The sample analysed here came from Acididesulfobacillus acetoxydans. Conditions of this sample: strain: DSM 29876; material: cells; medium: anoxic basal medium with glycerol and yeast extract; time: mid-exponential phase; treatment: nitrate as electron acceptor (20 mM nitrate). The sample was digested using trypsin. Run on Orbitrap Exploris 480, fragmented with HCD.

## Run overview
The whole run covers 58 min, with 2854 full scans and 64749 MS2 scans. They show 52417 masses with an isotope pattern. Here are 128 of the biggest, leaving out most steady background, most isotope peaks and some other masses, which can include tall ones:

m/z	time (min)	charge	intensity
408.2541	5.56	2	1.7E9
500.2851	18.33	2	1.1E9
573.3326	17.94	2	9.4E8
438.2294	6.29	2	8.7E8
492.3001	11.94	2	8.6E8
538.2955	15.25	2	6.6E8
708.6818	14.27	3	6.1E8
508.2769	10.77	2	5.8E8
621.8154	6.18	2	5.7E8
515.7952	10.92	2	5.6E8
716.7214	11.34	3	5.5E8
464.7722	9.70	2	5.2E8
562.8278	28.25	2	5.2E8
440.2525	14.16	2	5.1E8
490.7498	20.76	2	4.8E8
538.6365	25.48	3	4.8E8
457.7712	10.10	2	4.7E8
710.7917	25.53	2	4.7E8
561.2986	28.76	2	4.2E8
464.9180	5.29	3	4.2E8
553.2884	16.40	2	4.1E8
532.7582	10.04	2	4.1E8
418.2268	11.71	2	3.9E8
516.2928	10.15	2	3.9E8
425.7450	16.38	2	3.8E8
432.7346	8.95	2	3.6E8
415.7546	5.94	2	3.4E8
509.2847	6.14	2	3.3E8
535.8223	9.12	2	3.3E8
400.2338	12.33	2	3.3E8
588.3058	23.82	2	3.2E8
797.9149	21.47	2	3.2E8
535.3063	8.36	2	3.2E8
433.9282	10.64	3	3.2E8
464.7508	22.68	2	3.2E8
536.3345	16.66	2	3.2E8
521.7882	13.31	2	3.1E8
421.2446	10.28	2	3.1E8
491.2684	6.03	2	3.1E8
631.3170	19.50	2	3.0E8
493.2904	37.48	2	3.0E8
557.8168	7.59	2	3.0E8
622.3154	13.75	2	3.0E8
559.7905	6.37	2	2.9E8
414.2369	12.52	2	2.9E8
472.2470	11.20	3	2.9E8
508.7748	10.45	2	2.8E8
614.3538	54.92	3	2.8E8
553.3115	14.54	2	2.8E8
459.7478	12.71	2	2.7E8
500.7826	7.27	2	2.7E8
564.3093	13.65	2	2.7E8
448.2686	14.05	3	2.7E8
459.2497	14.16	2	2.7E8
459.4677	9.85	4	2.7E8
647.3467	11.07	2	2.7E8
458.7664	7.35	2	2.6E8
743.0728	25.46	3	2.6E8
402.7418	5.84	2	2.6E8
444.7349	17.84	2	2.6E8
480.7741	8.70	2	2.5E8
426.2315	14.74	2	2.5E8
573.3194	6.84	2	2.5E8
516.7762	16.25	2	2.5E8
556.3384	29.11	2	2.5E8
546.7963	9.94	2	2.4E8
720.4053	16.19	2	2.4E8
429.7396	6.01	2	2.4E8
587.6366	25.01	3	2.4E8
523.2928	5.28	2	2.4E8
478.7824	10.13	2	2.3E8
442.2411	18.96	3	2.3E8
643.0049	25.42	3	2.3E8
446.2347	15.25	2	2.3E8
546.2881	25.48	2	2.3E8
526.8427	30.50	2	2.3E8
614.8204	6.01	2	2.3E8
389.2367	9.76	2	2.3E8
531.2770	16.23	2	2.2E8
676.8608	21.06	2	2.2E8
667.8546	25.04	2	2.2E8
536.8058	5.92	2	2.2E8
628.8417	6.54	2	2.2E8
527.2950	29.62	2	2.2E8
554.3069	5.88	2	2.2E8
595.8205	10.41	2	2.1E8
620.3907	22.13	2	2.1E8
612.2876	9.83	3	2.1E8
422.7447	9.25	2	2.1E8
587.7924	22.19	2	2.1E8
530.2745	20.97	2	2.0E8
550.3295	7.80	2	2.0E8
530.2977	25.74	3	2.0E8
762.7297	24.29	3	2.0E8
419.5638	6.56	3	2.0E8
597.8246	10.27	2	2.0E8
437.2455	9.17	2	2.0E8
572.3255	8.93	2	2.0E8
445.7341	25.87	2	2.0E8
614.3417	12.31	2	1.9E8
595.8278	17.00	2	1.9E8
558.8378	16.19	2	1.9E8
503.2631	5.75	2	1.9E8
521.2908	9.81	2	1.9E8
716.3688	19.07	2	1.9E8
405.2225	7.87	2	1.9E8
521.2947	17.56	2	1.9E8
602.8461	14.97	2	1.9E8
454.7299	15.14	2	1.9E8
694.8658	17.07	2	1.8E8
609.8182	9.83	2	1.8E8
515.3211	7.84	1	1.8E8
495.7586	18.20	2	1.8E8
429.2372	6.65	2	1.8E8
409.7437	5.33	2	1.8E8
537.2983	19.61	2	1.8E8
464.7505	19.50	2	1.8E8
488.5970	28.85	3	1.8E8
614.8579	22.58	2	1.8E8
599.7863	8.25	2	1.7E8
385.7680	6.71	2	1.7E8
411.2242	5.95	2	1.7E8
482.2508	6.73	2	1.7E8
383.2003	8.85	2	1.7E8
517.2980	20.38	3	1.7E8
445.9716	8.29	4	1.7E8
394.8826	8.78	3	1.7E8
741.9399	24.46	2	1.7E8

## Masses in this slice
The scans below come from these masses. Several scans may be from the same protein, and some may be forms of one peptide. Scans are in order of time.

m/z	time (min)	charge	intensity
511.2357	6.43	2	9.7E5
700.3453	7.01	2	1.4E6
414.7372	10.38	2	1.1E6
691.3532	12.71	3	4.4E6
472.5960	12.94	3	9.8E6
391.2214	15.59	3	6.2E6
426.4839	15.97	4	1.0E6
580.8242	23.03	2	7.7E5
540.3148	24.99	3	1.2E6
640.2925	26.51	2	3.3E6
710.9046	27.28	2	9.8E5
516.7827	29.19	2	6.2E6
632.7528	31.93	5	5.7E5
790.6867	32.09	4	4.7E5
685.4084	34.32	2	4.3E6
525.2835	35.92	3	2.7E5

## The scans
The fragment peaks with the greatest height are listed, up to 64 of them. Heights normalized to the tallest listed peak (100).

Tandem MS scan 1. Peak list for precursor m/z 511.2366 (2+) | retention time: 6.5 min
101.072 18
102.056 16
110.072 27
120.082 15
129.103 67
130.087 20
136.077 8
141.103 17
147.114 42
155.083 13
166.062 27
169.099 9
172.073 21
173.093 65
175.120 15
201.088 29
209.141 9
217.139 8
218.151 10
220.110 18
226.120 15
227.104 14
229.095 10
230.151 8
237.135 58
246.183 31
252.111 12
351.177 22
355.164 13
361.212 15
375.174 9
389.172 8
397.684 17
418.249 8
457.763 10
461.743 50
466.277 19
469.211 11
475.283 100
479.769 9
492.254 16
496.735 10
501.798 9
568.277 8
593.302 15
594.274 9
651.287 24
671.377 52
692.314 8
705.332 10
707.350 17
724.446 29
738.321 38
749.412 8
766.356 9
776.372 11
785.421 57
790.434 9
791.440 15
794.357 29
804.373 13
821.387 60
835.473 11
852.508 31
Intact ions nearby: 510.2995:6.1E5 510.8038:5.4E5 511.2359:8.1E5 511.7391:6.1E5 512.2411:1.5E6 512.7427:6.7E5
Hits:
- AENNTMDVK | 99%
Ion assignments: 102.056 = immonium E; 129.103 = y1-H2O; 130.087 = y1-NH3; 147.114 = y1; 173.093 = a2; 201.088 = b2; 246.183 = y2; 361.212 = y3; 492.254 = y4; 593.302 = y5; 707.350 = y6; 804.373 = y7-NH3; 821.387 = y7

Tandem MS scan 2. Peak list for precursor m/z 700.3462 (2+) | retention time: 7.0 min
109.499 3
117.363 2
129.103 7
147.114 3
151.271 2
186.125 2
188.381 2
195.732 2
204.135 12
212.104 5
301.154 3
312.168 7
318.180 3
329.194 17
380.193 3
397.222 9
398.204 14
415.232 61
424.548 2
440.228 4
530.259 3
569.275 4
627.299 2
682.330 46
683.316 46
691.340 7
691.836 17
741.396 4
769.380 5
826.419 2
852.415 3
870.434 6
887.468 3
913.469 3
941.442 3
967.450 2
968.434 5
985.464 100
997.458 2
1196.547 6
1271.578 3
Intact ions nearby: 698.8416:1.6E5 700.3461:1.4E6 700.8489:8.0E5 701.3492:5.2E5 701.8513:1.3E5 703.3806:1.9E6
Hits:
- RGPEETVTDPNGK | 99%
Ion assignments: 129.103 = y1-H2O; 147.114 = y1; 186.125 = y2-H2O; 204.135 = y2; 212.104 = internal-PN; 301.154 = y3-NH3; 318.180 = y3; 397.222 = y4-H2O; 398.204 = y4-NH3; 415.232 = y4; 440.228 = b4; 530.259 = y5; 569.275 = b5; 627.299 = b12^2; 691.340 = precursor-H2O^2; 691.836 = precursor-NH3^2; 741.396 = a7; 769.380 = b7; 852.415 = b8-H2O; 870.434 = b8; 967.450 = b9-H2O; 968.434 = b9-NH3; 985.464 = b9; 1196.547 = b11

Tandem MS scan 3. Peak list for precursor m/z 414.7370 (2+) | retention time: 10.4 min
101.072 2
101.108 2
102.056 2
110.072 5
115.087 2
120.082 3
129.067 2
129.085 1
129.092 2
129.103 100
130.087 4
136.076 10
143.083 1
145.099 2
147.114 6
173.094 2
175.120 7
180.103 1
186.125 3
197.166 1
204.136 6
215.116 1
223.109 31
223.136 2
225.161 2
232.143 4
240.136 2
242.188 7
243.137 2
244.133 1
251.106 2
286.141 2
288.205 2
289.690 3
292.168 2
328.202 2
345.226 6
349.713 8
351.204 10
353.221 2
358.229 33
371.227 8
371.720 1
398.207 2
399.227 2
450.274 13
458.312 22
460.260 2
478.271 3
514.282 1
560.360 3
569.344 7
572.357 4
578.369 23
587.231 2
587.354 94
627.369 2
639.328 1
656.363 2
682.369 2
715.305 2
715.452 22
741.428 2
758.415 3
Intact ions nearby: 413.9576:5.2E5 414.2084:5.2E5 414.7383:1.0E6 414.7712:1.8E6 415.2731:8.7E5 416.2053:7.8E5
Hits:
- SYKVFGK | 99%
Ion assignments: 101.108 = immonium K; 120.082 = immonium F; 129.103 = y1-H2O; 130.087 = y1-NH3; 136.076 = immonium Y; 147.114 = y1; 186.125 = y2-H2O; 204.136 = y2; 223.109 = a2; 251.106 = b2; 289.690 = y5^2; 351.204 = y3; 371.227 = y6^2; 450.274 = y4; 460.260 = b4-H2O; 478.271 = b4; 578.369 = y5; 682.369 = b6; 741.428 = y6

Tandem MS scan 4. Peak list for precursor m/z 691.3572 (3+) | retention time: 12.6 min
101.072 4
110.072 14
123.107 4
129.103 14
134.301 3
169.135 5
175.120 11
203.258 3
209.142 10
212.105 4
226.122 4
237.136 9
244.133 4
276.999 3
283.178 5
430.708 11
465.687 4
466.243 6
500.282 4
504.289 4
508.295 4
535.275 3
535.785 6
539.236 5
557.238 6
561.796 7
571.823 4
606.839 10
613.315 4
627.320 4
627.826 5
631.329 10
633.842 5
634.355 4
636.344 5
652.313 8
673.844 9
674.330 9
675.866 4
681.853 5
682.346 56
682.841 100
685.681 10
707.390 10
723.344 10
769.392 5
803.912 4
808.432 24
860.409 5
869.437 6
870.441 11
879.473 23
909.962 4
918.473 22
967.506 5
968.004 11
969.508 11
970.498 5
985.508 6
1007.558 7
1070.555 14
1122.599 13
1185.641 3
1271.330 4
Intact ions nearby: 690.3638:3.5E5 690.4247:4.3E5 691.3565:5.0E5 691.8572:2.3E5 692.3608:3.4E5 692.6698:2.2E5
Hits:
- HVLVRHEQAAAHAADGYAR | 90%
Ion assignments: 101.072 = immonium Q; 110.072 = immonium H; 175.120 = y1; 209.142 = a2; 237.136 = b2; 430.708 = y8^2; 466.243 = y4; 500.282 = b8^2; 606.839 = b11^2; 652.313 = y6; 685.681 = precursor-NH3^3; 723.344 = y7; 803.912 = b15^2; 860.409 = y8; 909.962 = y17-NH3^2; 918.473 = y17^2; 968.004 = y18^2
Likely also present: QMDKATAQGYLR/2 at m/z 691.36, with 508.295 = y4; 707.390 = y6; 808.432 = y7; 879.473 = y8; 1122.599 = y10

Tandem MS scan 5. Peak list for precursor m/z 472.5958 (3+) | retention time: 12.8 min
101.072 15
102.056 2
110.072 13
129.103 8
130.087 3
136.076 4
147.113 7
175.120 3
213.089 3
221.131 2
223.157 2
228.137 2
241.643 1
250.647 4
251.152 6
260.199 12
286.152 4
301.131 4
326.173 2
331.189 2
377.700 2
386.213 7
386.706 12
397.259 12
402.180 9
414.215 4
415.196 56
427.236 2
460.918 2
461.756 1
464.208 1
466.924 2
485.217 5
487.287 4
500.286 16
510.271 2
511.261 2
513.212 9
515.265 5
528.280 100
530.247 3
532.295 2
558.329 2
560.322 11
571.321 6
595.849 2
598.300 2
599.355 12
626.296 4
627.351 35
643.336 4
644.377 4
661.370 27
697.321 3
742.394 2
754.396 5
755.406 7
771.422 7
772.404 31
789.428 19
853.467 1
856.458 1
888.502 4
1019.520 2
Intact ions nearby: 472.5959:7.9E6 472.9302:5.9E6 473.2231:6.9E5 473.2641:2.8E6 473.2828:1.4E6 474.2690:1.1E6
Hits:
- REEIVQTYHLK | 99%
Ion assignments: 101.072 = immonium Q; 102.056 = immonium E; 110.072 = immonium H; 129.103 = y1-H2O; 130.087 = y1-NH3; 136.076 = immonium Y; 147.113 = y1; 223.157 = internal-HL-CO; 228.137 = internal-VQ; 251.152 = internal-HL; 260.199 = y2; 286.152 = b2; 301.131 = internal-YH; 331.189 = y5^2; 386.213 = y6-H2O^2; 386.706 = y6-NH3^2; 397.259 = y3; 402.180 = internal-TYH; 414.215 = internal-YHL; 415.196 = b3; 466.924 = precursor-NH3^3; 500.286 = a4; 515.265 = internal-TYHL; 528.280 = b4; 560.322 = y4; 599.355 = a5; 627.351 = b5; 661.370 = y5; 755.406 = b6; 771.422 = y6-H2O; 772.404 = y6-NH3; 789.428 = y6; 856.458 = b7; 888.502 = y7; 1019.520 = b8

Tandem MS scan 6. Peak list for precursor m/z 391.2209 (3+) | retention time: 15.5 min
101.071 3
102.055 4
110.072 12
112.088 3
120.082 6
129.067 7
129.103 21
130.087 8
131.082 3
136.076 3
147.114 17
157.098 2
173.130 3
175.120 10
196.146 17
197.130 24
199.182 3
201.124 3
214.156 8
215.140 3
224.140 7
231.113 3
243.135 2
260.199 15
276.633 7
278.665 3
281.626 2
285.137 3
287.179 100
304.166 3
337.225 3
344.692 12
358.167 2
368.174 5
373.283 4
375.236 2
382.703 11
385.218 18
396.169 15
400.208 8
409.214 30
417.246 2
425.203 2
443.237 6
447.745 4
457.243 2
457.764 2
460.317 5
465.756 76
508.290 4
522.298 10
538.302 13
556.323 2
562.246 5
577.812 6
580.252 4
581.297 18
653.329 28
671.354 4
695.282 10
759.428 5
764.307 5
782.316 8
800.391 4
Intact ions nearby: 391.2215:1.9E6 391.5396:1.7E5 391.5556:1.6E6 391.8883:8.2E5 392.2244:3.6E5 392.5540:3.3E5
Hits:
- QILEDIRER | 99%
Ion assignments: 101.071 = a1; 102.055 = immonium E; 112.088 = immonium R-NH3; 175.120 = y1; 214.156 = a2; 215.140 = internal-LE-CO; 224.140 = b2-H2O; 243.135 = internal-LE; 278.665 = y4-NH3^2; 287.179 = y4^2; 304.166 = y2; 337.225 = b3-H2O; 344.692 = y5^2; 385.218 = precursor-H2O^3; 400.208 = y6-H2O^2; 409.214 = y6^2; 443.237 = y3-NH3; 457.243 = y7-NH3^2; 465.756 = y7^2; 522.298 = y8^2; 556.323 = y4-NH3; 581.297 = b5-H2O; 671.354 = y5-NH3; 800.391 = y6-NH3

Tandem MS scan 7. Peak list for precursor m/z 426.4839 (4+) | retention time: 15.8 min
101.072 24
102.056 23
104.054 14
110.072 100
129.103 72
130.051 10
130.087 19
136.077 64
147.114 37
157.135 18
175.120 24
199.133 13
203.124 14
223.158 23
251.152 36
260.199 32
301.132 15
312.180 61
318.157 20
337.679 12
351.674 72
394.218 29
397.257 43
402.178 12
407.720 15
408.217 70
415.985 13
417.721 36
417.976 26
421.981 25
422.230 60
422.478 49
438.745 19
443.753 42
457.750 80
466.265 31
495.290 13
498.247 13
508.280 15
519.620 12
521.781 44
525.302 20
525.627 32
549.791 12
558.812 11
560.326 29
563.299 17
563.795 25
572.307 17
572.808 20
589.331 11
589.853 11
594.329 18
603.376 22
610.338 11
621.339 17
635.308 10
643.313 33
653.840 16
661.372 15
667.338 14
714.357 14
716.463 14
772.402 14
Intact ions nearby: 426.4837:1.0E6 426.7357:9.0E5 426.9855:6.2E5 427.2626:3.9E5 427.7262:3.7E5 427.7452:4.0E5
Compared with scan 5, this peptide measures about 287.14 Da heavier. Shared peaks include that scan's y1, y2, y3, y4 and y5.
Hits:
- MRREEIVQTYHLK | 99%
Ion assignments: 101.072 = immonium Q; 102.056 = immonium E; 104.054 = immonium M; 110.072 = immonium H; 129.103 = y1-H2O; 130.087 = y1-NH3; 136.077 = immonium Y; 147.114 = y1; 199.133 = y3^2; 223.158 = internal-HL-CO; 251.152 = internal-HL; 260.199 = y2; 301.132 = internal-YH; 351.674 = b5^2; 397.257 = y3; 402.178 = internal-TYH; 408.217 = b6^2; 421.981 = precursor-H2O^4; 422.230 = precursor-NH3^4; 422.478 = precursor-NH3^4 M+1; 457.750 = b7^2; 521.781 = b8^2; 560.326 = y4; 563.299 = b9-H2O^2; 563.795 = b9-NH3^2; 572.307 = b9^2; 572.808 = b9^2 M+1; 621.339 = y10-H2O^2; 653.840 = b10^2; 661.372 = y5; 772.402 = y6-NH3

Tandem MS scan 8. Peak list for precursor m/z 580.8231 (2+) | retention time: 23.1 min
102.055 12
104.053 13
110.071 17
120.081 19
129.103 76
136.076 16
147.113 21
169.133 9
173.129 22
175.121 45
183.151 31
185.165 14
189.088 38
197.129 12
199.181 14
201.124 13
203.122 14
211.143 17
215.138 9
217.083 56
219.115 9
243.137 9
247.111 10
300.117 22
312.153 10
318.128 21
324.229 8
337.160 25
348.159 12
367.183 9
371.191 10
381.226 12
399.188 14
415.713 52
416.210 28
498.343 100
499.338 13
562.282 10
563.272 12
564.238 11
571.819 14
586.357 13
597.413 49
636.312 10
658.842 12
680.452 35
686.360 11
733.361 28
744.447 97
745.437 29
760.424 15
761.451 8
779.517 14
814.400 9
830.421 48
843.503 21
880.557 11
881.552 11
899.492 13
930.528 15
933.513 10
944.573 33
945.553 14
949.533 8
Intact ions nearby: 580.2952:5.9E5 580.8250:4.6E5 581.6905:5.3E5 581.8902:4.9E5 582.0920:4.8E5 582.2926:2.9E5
Hits:
- SETVM[+15.9949]VPIIR | 99%
Ion assignments: 102.055 = immonium E; 104.053 = immonium M; 175.121 = y1; 189.088 = a2; 217.083 = b2; 300.117 = b3-H2O; 318.128 = b3; 324.229 = internal-PII; 348.159 = internal-TVM[+15.9949]; 399.188 = b4-H2O; 498.343 = y4; 564.238 = b5; 571.819 = precursor-H2O^2; 597.413 = y5; 680.452 = y6-CH4SO; 744.447 = y6; 779.517 = y7-CH4SO; 944.573 = y8

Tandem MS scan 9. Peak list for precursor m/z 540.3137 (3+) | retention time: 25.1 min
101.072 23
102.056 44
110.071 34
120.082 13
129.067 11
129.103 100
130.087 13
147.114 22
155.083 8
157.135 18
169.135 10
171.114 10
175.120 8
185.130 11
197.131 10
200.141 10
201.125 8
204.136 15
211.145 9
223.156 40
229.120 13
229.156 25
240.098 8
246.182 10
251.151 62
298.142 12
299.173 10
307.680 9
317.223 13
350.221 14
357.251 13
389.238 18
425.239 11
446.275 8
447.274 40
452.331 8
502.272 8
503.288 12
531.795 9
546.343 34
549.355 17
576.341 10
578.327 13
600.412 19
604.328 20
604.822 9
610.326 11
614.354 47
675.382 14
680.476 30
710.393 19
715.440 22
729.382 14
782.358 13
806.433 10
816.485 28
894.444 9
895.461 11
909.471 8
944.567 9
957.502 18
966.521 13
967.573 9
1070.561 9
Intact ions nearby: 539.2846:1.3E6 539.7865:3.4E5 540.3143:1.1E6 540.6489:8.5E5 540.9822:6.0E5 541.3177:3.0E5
Hits:
- AKVIHIDIDPAEIGK | 99%
Ion assignments: 102.056 = immonium E; 110.071 = immonium H; 129.103 = y1-H2O; 130.087 = y1-NH3; 147.114 = y1; 200.141 = b2; 204.136 = y2; 298.142 = internal-PAE; 307.680 = y6^2; 317.223 = y3; 350.221 = internal-VIH; 389.238 = b7^2; 503.288 = b9^2; 549.355 = b5; 578.327 = b11-H2O^2; 604.328 = y11^2; 614.354 = y6; 710.393 = y13^2; 729.382 = y7; 957.502 = y9
Likely also present: HIPVVEQTDAGLLVK/3 at m/z 540.32, with 246.182 = y2; 251.151 = b2; 447.274 = b4; 546.343 = b5; 600.412 = y6; 715.440 = y7; 816.485 = y8

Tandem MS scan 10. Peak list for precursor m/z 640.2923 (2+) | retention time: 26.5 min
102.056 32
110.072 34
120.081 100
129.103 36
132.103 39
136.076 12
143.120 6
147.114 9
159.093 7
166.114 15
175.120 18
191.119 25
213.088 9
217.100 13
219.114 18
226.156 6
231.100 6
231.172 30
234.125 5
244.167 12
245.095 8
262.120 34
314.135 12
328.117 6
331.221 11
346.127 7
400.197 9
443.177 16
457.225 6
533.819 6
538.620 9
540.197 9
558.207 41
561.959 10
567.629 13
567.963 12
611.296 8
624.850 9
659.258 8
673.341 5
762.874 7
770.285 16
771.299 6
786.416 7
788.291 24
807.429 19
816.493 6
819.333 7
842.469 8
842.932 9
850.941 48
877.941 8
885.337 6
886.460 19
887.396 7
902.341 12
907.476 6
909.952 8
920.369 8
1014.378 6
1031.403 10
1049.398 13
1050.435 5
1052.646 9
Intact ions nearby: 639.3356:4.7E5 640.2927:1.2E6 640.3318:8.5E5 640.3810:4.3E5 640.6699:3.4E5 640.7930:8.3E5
Hits:
- FNPDTEDTEVI | 90%
Ion assignments: 102.056 = immonium E; 120.081 = immonium F; 132.103 = y1; 231.172 = y2; 234.125 = a2; 245.095 = b2-NH3; 262.120 = b2; 314.135 = internal-PDT; 328.117 = internal-DTE-H2O; 346.127 = internal-DTE; 443.177 = internal-PDTE; 558.207 = internal-PDTED; 659.258 = internal-PDTEDT; 920.369 = b8; 1031.403 = b9-H2O

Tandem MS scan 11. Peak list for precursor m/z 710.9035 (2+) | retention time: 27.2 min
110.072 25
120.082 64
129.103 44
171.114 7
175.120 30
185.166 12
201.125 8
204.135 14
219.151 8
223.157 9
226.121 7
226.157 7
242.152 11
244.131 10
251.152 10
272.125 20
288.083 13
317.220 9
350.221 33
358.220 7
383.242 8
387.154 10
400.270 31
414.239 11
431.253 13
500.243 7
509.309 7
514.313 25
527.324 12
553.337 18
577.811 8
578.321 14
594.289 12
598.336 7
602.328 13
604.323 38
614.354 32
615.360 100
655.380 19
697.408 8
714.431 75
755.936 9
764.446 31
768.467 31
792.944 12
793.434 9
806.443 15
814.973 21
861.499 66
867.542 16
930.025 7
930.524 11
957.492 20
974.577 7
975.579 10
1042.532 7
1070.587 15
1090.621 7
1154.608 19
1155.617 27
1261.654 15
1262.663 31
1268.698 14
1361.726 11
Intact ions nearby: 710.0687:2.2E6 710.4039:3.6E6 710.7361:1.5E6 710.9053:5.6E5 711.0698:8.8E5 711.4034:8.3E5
Hits:
- VIHIDIDPAEIGK at M+1 | 99%
Ion assignments: 110.072 = immonium H; 129.103 = y1-H2O; 185.166 = a2; 204.135 = y2; 317.220 = y3; 350.221 = b3; 604.323 = y11^2; 614.354 = y6; 615.360 = y6 M+1; 806.443 = b7; 957.492 = y9; 1070.587 = y10

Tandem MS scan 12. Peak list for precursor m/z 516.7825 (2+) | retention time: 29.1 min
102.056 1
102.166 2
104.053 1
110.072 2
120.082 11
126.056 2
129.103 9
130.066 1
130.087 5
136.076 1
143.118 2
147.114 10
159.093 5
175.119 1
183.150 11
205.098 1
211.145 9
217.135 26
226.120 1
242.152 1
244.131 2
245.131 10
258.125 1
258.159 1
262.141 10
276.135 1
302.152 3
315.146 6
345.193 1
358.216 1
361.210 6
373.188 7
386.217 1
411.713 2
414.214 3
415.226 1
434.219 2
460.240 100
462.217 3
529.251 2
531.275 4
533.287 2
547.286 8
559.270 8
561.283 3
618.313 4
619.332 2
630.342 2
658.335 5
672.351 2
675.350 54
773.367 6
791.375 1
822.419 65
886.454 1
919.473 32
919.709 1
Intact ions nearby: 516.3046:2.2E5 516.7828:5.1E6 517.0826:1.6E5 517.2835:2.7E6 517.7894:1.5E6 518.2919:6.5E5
Hits:
- IPFGAWVDK | 99%
Ion assignments: 120.082 = immonium F; 129.103 = y1-H2O; 130.087 = y1-NH3; 147.114 = y1; 159.093 = immonium W; 183.150 = a2; 205.098 = internal-FG; 211.145 = b2; 217.135 = internal-PF-CO; 244.131 = y2-H2O; 245.131 = internal-PF; 258.125 = internal-AW; 262.141 = y2; 276.135 = internal-FGA; 302.152 = internal-PFG; 315.146 = internal-GAW; 358.216 = b3; 361.210 = y3; 373.188 = internal-PFGA; 411.713 = y7^2; 414.214 = internal-GAWV; 460.240 = y8^2; 462.217 = internal-FGAW; 547.286 = y4; 559.270 = internal-PFGAW; 658.335 = internal-PFGAWV; 672.351 = b6; 675.350 = y6; 822.419 = y7; 886.454 = b8; 919.473 = y8

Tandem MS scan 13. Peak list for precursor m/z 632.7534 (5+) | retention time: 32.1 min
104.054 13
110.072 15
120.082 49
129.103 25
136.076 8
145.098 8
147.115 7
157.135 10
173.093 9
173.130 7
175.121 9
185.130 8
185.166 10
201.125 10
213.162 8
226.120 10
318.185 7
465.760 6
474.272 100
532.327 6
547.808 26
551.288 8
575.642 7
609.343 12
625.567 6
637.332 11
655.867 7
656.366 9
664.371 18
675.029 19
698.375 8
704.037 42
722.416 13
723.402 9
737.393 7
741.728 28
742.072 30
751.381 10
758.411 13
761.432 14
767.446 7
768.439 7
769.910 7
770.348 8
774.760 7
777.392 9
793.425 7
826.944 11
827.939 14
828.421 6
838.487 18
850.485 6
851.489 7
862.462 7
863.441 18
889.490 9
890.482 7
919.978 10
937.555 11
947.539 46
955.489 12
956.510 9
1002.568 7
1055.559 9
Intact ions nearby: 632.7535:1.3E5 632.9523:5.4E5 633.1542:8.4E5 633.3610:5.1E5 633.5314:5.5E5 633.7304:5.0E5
Hits:
- LAKPQASAAVISLADAHAYAAHLQTQPLFR | 99%
Ion assignments: 110.072 = immonium H; 120.082 = immonium F; 136.076 = immonium Y; 157.135 = a2; 175.121 = y1; 185.130 = b2; 532.327 = y4; 637.332 = y17^3; 675.029 = y18^3; 704.037 = y19^3; 741.728 = y20^3; 758.411 = y13^2; 761.432 = y6; 767.446 = b8; 774.760 = y21^3; 826.944 = y14^2; 838.487 = b9; 862.462 = y15^2; 889.490 = y7; 919.978 = y16^2; 937.555 = b10; 955.489 = y17^2; 1002.568 = y8; 1055.559 = y19^2
Likely also present: LGFPQLTYGIR/2 at m/z 632.86, with 318.185 = b3; 609.343 = y5; 850.485 = y7; 947.539 = y8

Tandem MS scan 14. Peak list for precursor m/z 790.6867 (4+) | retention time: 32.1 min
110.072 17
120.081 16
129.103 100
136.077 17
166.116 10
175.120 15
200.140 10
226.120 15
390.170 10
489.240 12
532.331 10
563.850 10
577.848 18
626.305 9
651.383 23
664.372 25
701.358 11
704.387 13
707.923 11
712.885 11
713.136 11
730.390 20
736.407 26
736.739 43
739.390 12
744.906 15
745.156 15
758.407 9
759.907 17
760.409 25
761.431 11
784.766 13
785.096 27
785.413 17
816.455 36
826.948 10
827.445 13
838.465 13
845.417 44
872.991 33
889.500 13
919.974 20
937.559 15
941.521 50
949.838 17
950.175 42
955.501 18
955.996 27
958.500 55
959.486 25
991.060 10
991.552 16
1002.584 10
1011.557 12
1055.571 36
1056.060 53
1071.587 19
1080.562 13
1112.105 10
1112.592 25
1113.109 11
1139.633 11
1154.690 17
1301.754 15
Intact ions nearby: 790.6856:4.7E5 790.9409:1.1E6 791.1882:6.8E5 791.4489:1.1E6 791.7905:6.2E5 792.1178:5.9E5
The same neutral mass as scan 13, at another charge and at about the same time. Recurring here: that scan's y6, y7, y8, y13^2, y14^2, y16^2, y17^2 and y19^2.
Hits:
- LAKPQASAAVISLADAHAYAAHLQTQPLFR | 90%
Ion assignments: 110.072 = immonium H; 120.081 = immonium F; 136.077 = immonium Y; 175.120 = y1; 532.331 = y4; 758.407 = y13^2; 761.431 = y6; 826.948 = y14^2; 827.445 = y14^2 M+1; 838.465 = b9; 889.500 = y7; 919.974 = y16^2; 937.559 = b10; 949.838 = y27^3; 950.175 = y27^3 M+1; 955.501 = y17^2; 955.996 = y17^2 M+1; 1002.584 = y8; 1055.571 = y19^2; 1112.105 = y20^2; 1139.633 = y9

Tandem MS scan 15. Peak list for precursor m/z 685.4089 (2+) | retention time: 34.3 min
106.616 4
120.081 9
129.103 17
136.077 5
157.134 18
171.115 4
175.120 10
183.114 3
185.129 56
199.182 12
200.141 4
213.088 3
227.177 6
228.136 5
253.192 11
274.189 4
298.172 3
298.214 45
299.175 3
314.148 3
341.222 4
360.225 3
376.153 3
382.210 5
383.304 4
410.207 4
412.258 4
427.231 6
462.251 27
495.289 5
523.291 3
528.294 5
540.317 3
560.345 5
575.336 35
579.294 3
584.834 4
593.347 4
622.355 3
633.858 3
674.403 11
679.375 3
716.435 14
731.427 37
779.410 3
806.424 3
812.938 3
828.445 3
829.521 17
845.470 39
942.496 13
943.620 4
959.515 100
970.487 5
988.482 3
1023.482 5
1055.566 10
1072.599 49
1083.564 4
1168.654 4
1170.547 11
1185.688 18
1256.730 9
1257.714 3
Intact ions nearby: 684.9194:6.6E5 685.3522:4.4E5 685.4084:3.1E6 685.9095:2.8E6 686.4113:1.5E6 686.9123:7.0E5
Hits:
- IALLNNGVLGMVR | 99%
Ion assignments: 157.134 = a2; 175.120 = y1; 185.129 = b2; 199.182 = internal-LL-CO; 200.141 = internal-LN-CO; 227.177 = internal-LL; 228.136 = internal-LN; 274.189 = y2; 298.214 = b3; 341.222 = internal-LLN; 412.258 = internal-ALLN; 462.251 = y4; 528.294 = y10-NH3^2; 575.336 = y5; 584.834 = y11-NH3^2; 593.347 = y11^2; 622.355 = b6-NH3; 674.403 = y6; 679.375 = b7-NH3; 731.427 = y7; 828.445 = y8-NH3; 845.470 = y8; 942.496 = y9-NH3; 959.515 = y9; 1055.566 = y10-NH3; 1072.599 = y10; 1168.654 = y11-NH3; 1185.688 = y11; 1256.730 = y12
Likely also present: LGANAILGVSLAAAK/2 at m/z 684.92, with 171.115 = b2; 360.225 = y4; 427.231 = b5; 540.317 = b6; 560.345 = y6; 716.435 = y8; 829.521 = y9

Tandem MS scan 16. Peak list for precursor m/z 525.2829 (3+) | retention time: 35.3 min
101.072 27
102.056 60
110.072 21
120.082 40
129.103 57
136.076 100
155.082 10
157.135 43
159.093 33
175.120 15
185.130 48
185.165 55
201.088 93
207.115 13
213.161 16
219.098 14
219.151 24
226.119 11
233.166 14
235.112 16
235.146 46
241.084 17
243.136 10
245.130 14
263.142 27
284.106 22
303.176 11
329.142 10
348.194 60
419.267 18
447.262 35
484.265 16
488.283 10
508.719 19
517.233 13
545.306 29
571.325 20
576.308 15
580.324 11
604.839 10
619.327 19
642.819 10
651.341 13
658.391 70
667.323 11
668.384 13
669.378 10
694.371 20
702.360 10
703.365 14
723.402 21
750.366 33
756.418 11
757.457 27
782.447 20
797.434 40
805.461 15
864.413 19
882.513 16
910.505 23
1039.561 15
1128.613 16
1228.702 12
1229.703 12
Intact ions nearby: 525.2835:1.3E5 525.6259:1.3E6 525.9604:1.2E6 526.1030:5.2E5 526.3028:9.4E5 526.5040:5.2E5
Hits: no peptide assigned

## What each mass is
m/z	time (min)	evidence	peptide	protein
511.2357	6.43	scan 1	AENNTMDVK	Cytochrome d ubiquinol oxidase subunit 1 (A0A8S0WGT6)
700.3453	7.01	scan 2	RGPEETVTDPNGK	Cytochrome d ubiquinol oxidase subunit 1 (A0A8S0WGT6)
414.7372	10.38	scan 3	SYKVFGK	Acetolactate synthase (A0A8S0WP40)
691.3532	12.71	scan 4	HVLVRHEQAAAHAADGYAR	Acetolactate synthase (A0A8S0WP40)
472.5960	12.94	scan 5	REEIVQTYHLK	Major facilitator super MFS 1 (A0A8S0WX38)
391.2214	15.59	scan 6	QILEDIRER	Acetolactate synthase (A0A8S0WP40)
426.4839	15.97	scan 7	MRREEIVQTYHLK	Major facilitator super MFS 1 (A0A8S0WX38)
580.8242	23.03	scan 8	SETVM[+15.9949]VPIIR	fdhD
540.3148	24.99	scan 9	AKVIHIDIDPAEIGK	Acetolactate synthase (A0A8S0WP40)
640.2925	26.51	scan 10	FNPDTEDTEVI	Antidote-toxin recognition MazE (A0A8S0X385)
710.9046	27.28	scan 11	VIHIDIDPAEIGK at M+1	Acetolactate synthase (A0A8S0WP40)
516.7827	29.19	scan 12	IPFGAWVDK	Major facilitator super MFS 1 (A0A8S0WX38)
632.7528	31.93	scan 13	LAKPQASAAVISLADAHAYAAHLQTQPLFR	fdhD
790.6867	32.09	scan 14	LAKPQASAAVISLADAHAYAAHLQTQPLFR	fdhD
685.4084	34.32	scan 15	IALLNNGVLGMVR	Acetolactate synthase (A0A8S0WP40)
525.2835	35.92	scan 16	not assigned	-

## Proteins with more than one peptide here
- Scans 1 and 2: 2 peptides of Cytochrome d ubiquinol oxidase subunit 1 (DEACI_2855, A0A8S0WGT6). These scans cover residues 275-283 and 441-453 of its 463 residues.
- Scans 3, 4, 6, 9, 11 and 15: 6 peptides of Acetolactate synthase (DEACI_2331, A0A8S0WP40). These scans cover residues 58-76, 194-200, 309-323, 337-345 and 472-484 of its 568 residues.
- Scans 5, 7 and 12: 3 peptides of Major facilitator super MFS 1 (DEACI_1354, A0A8S0WX38). These scans cover residues 1-13 and 71-79 of its 433 residues.
- Scans 8, 13 and 14: 2 peptides of Sulfur carrier protein FdhD (fdhD, A0A8S0W2J8). These scans cover residues 2-11 and 119-148 of its 262 residues.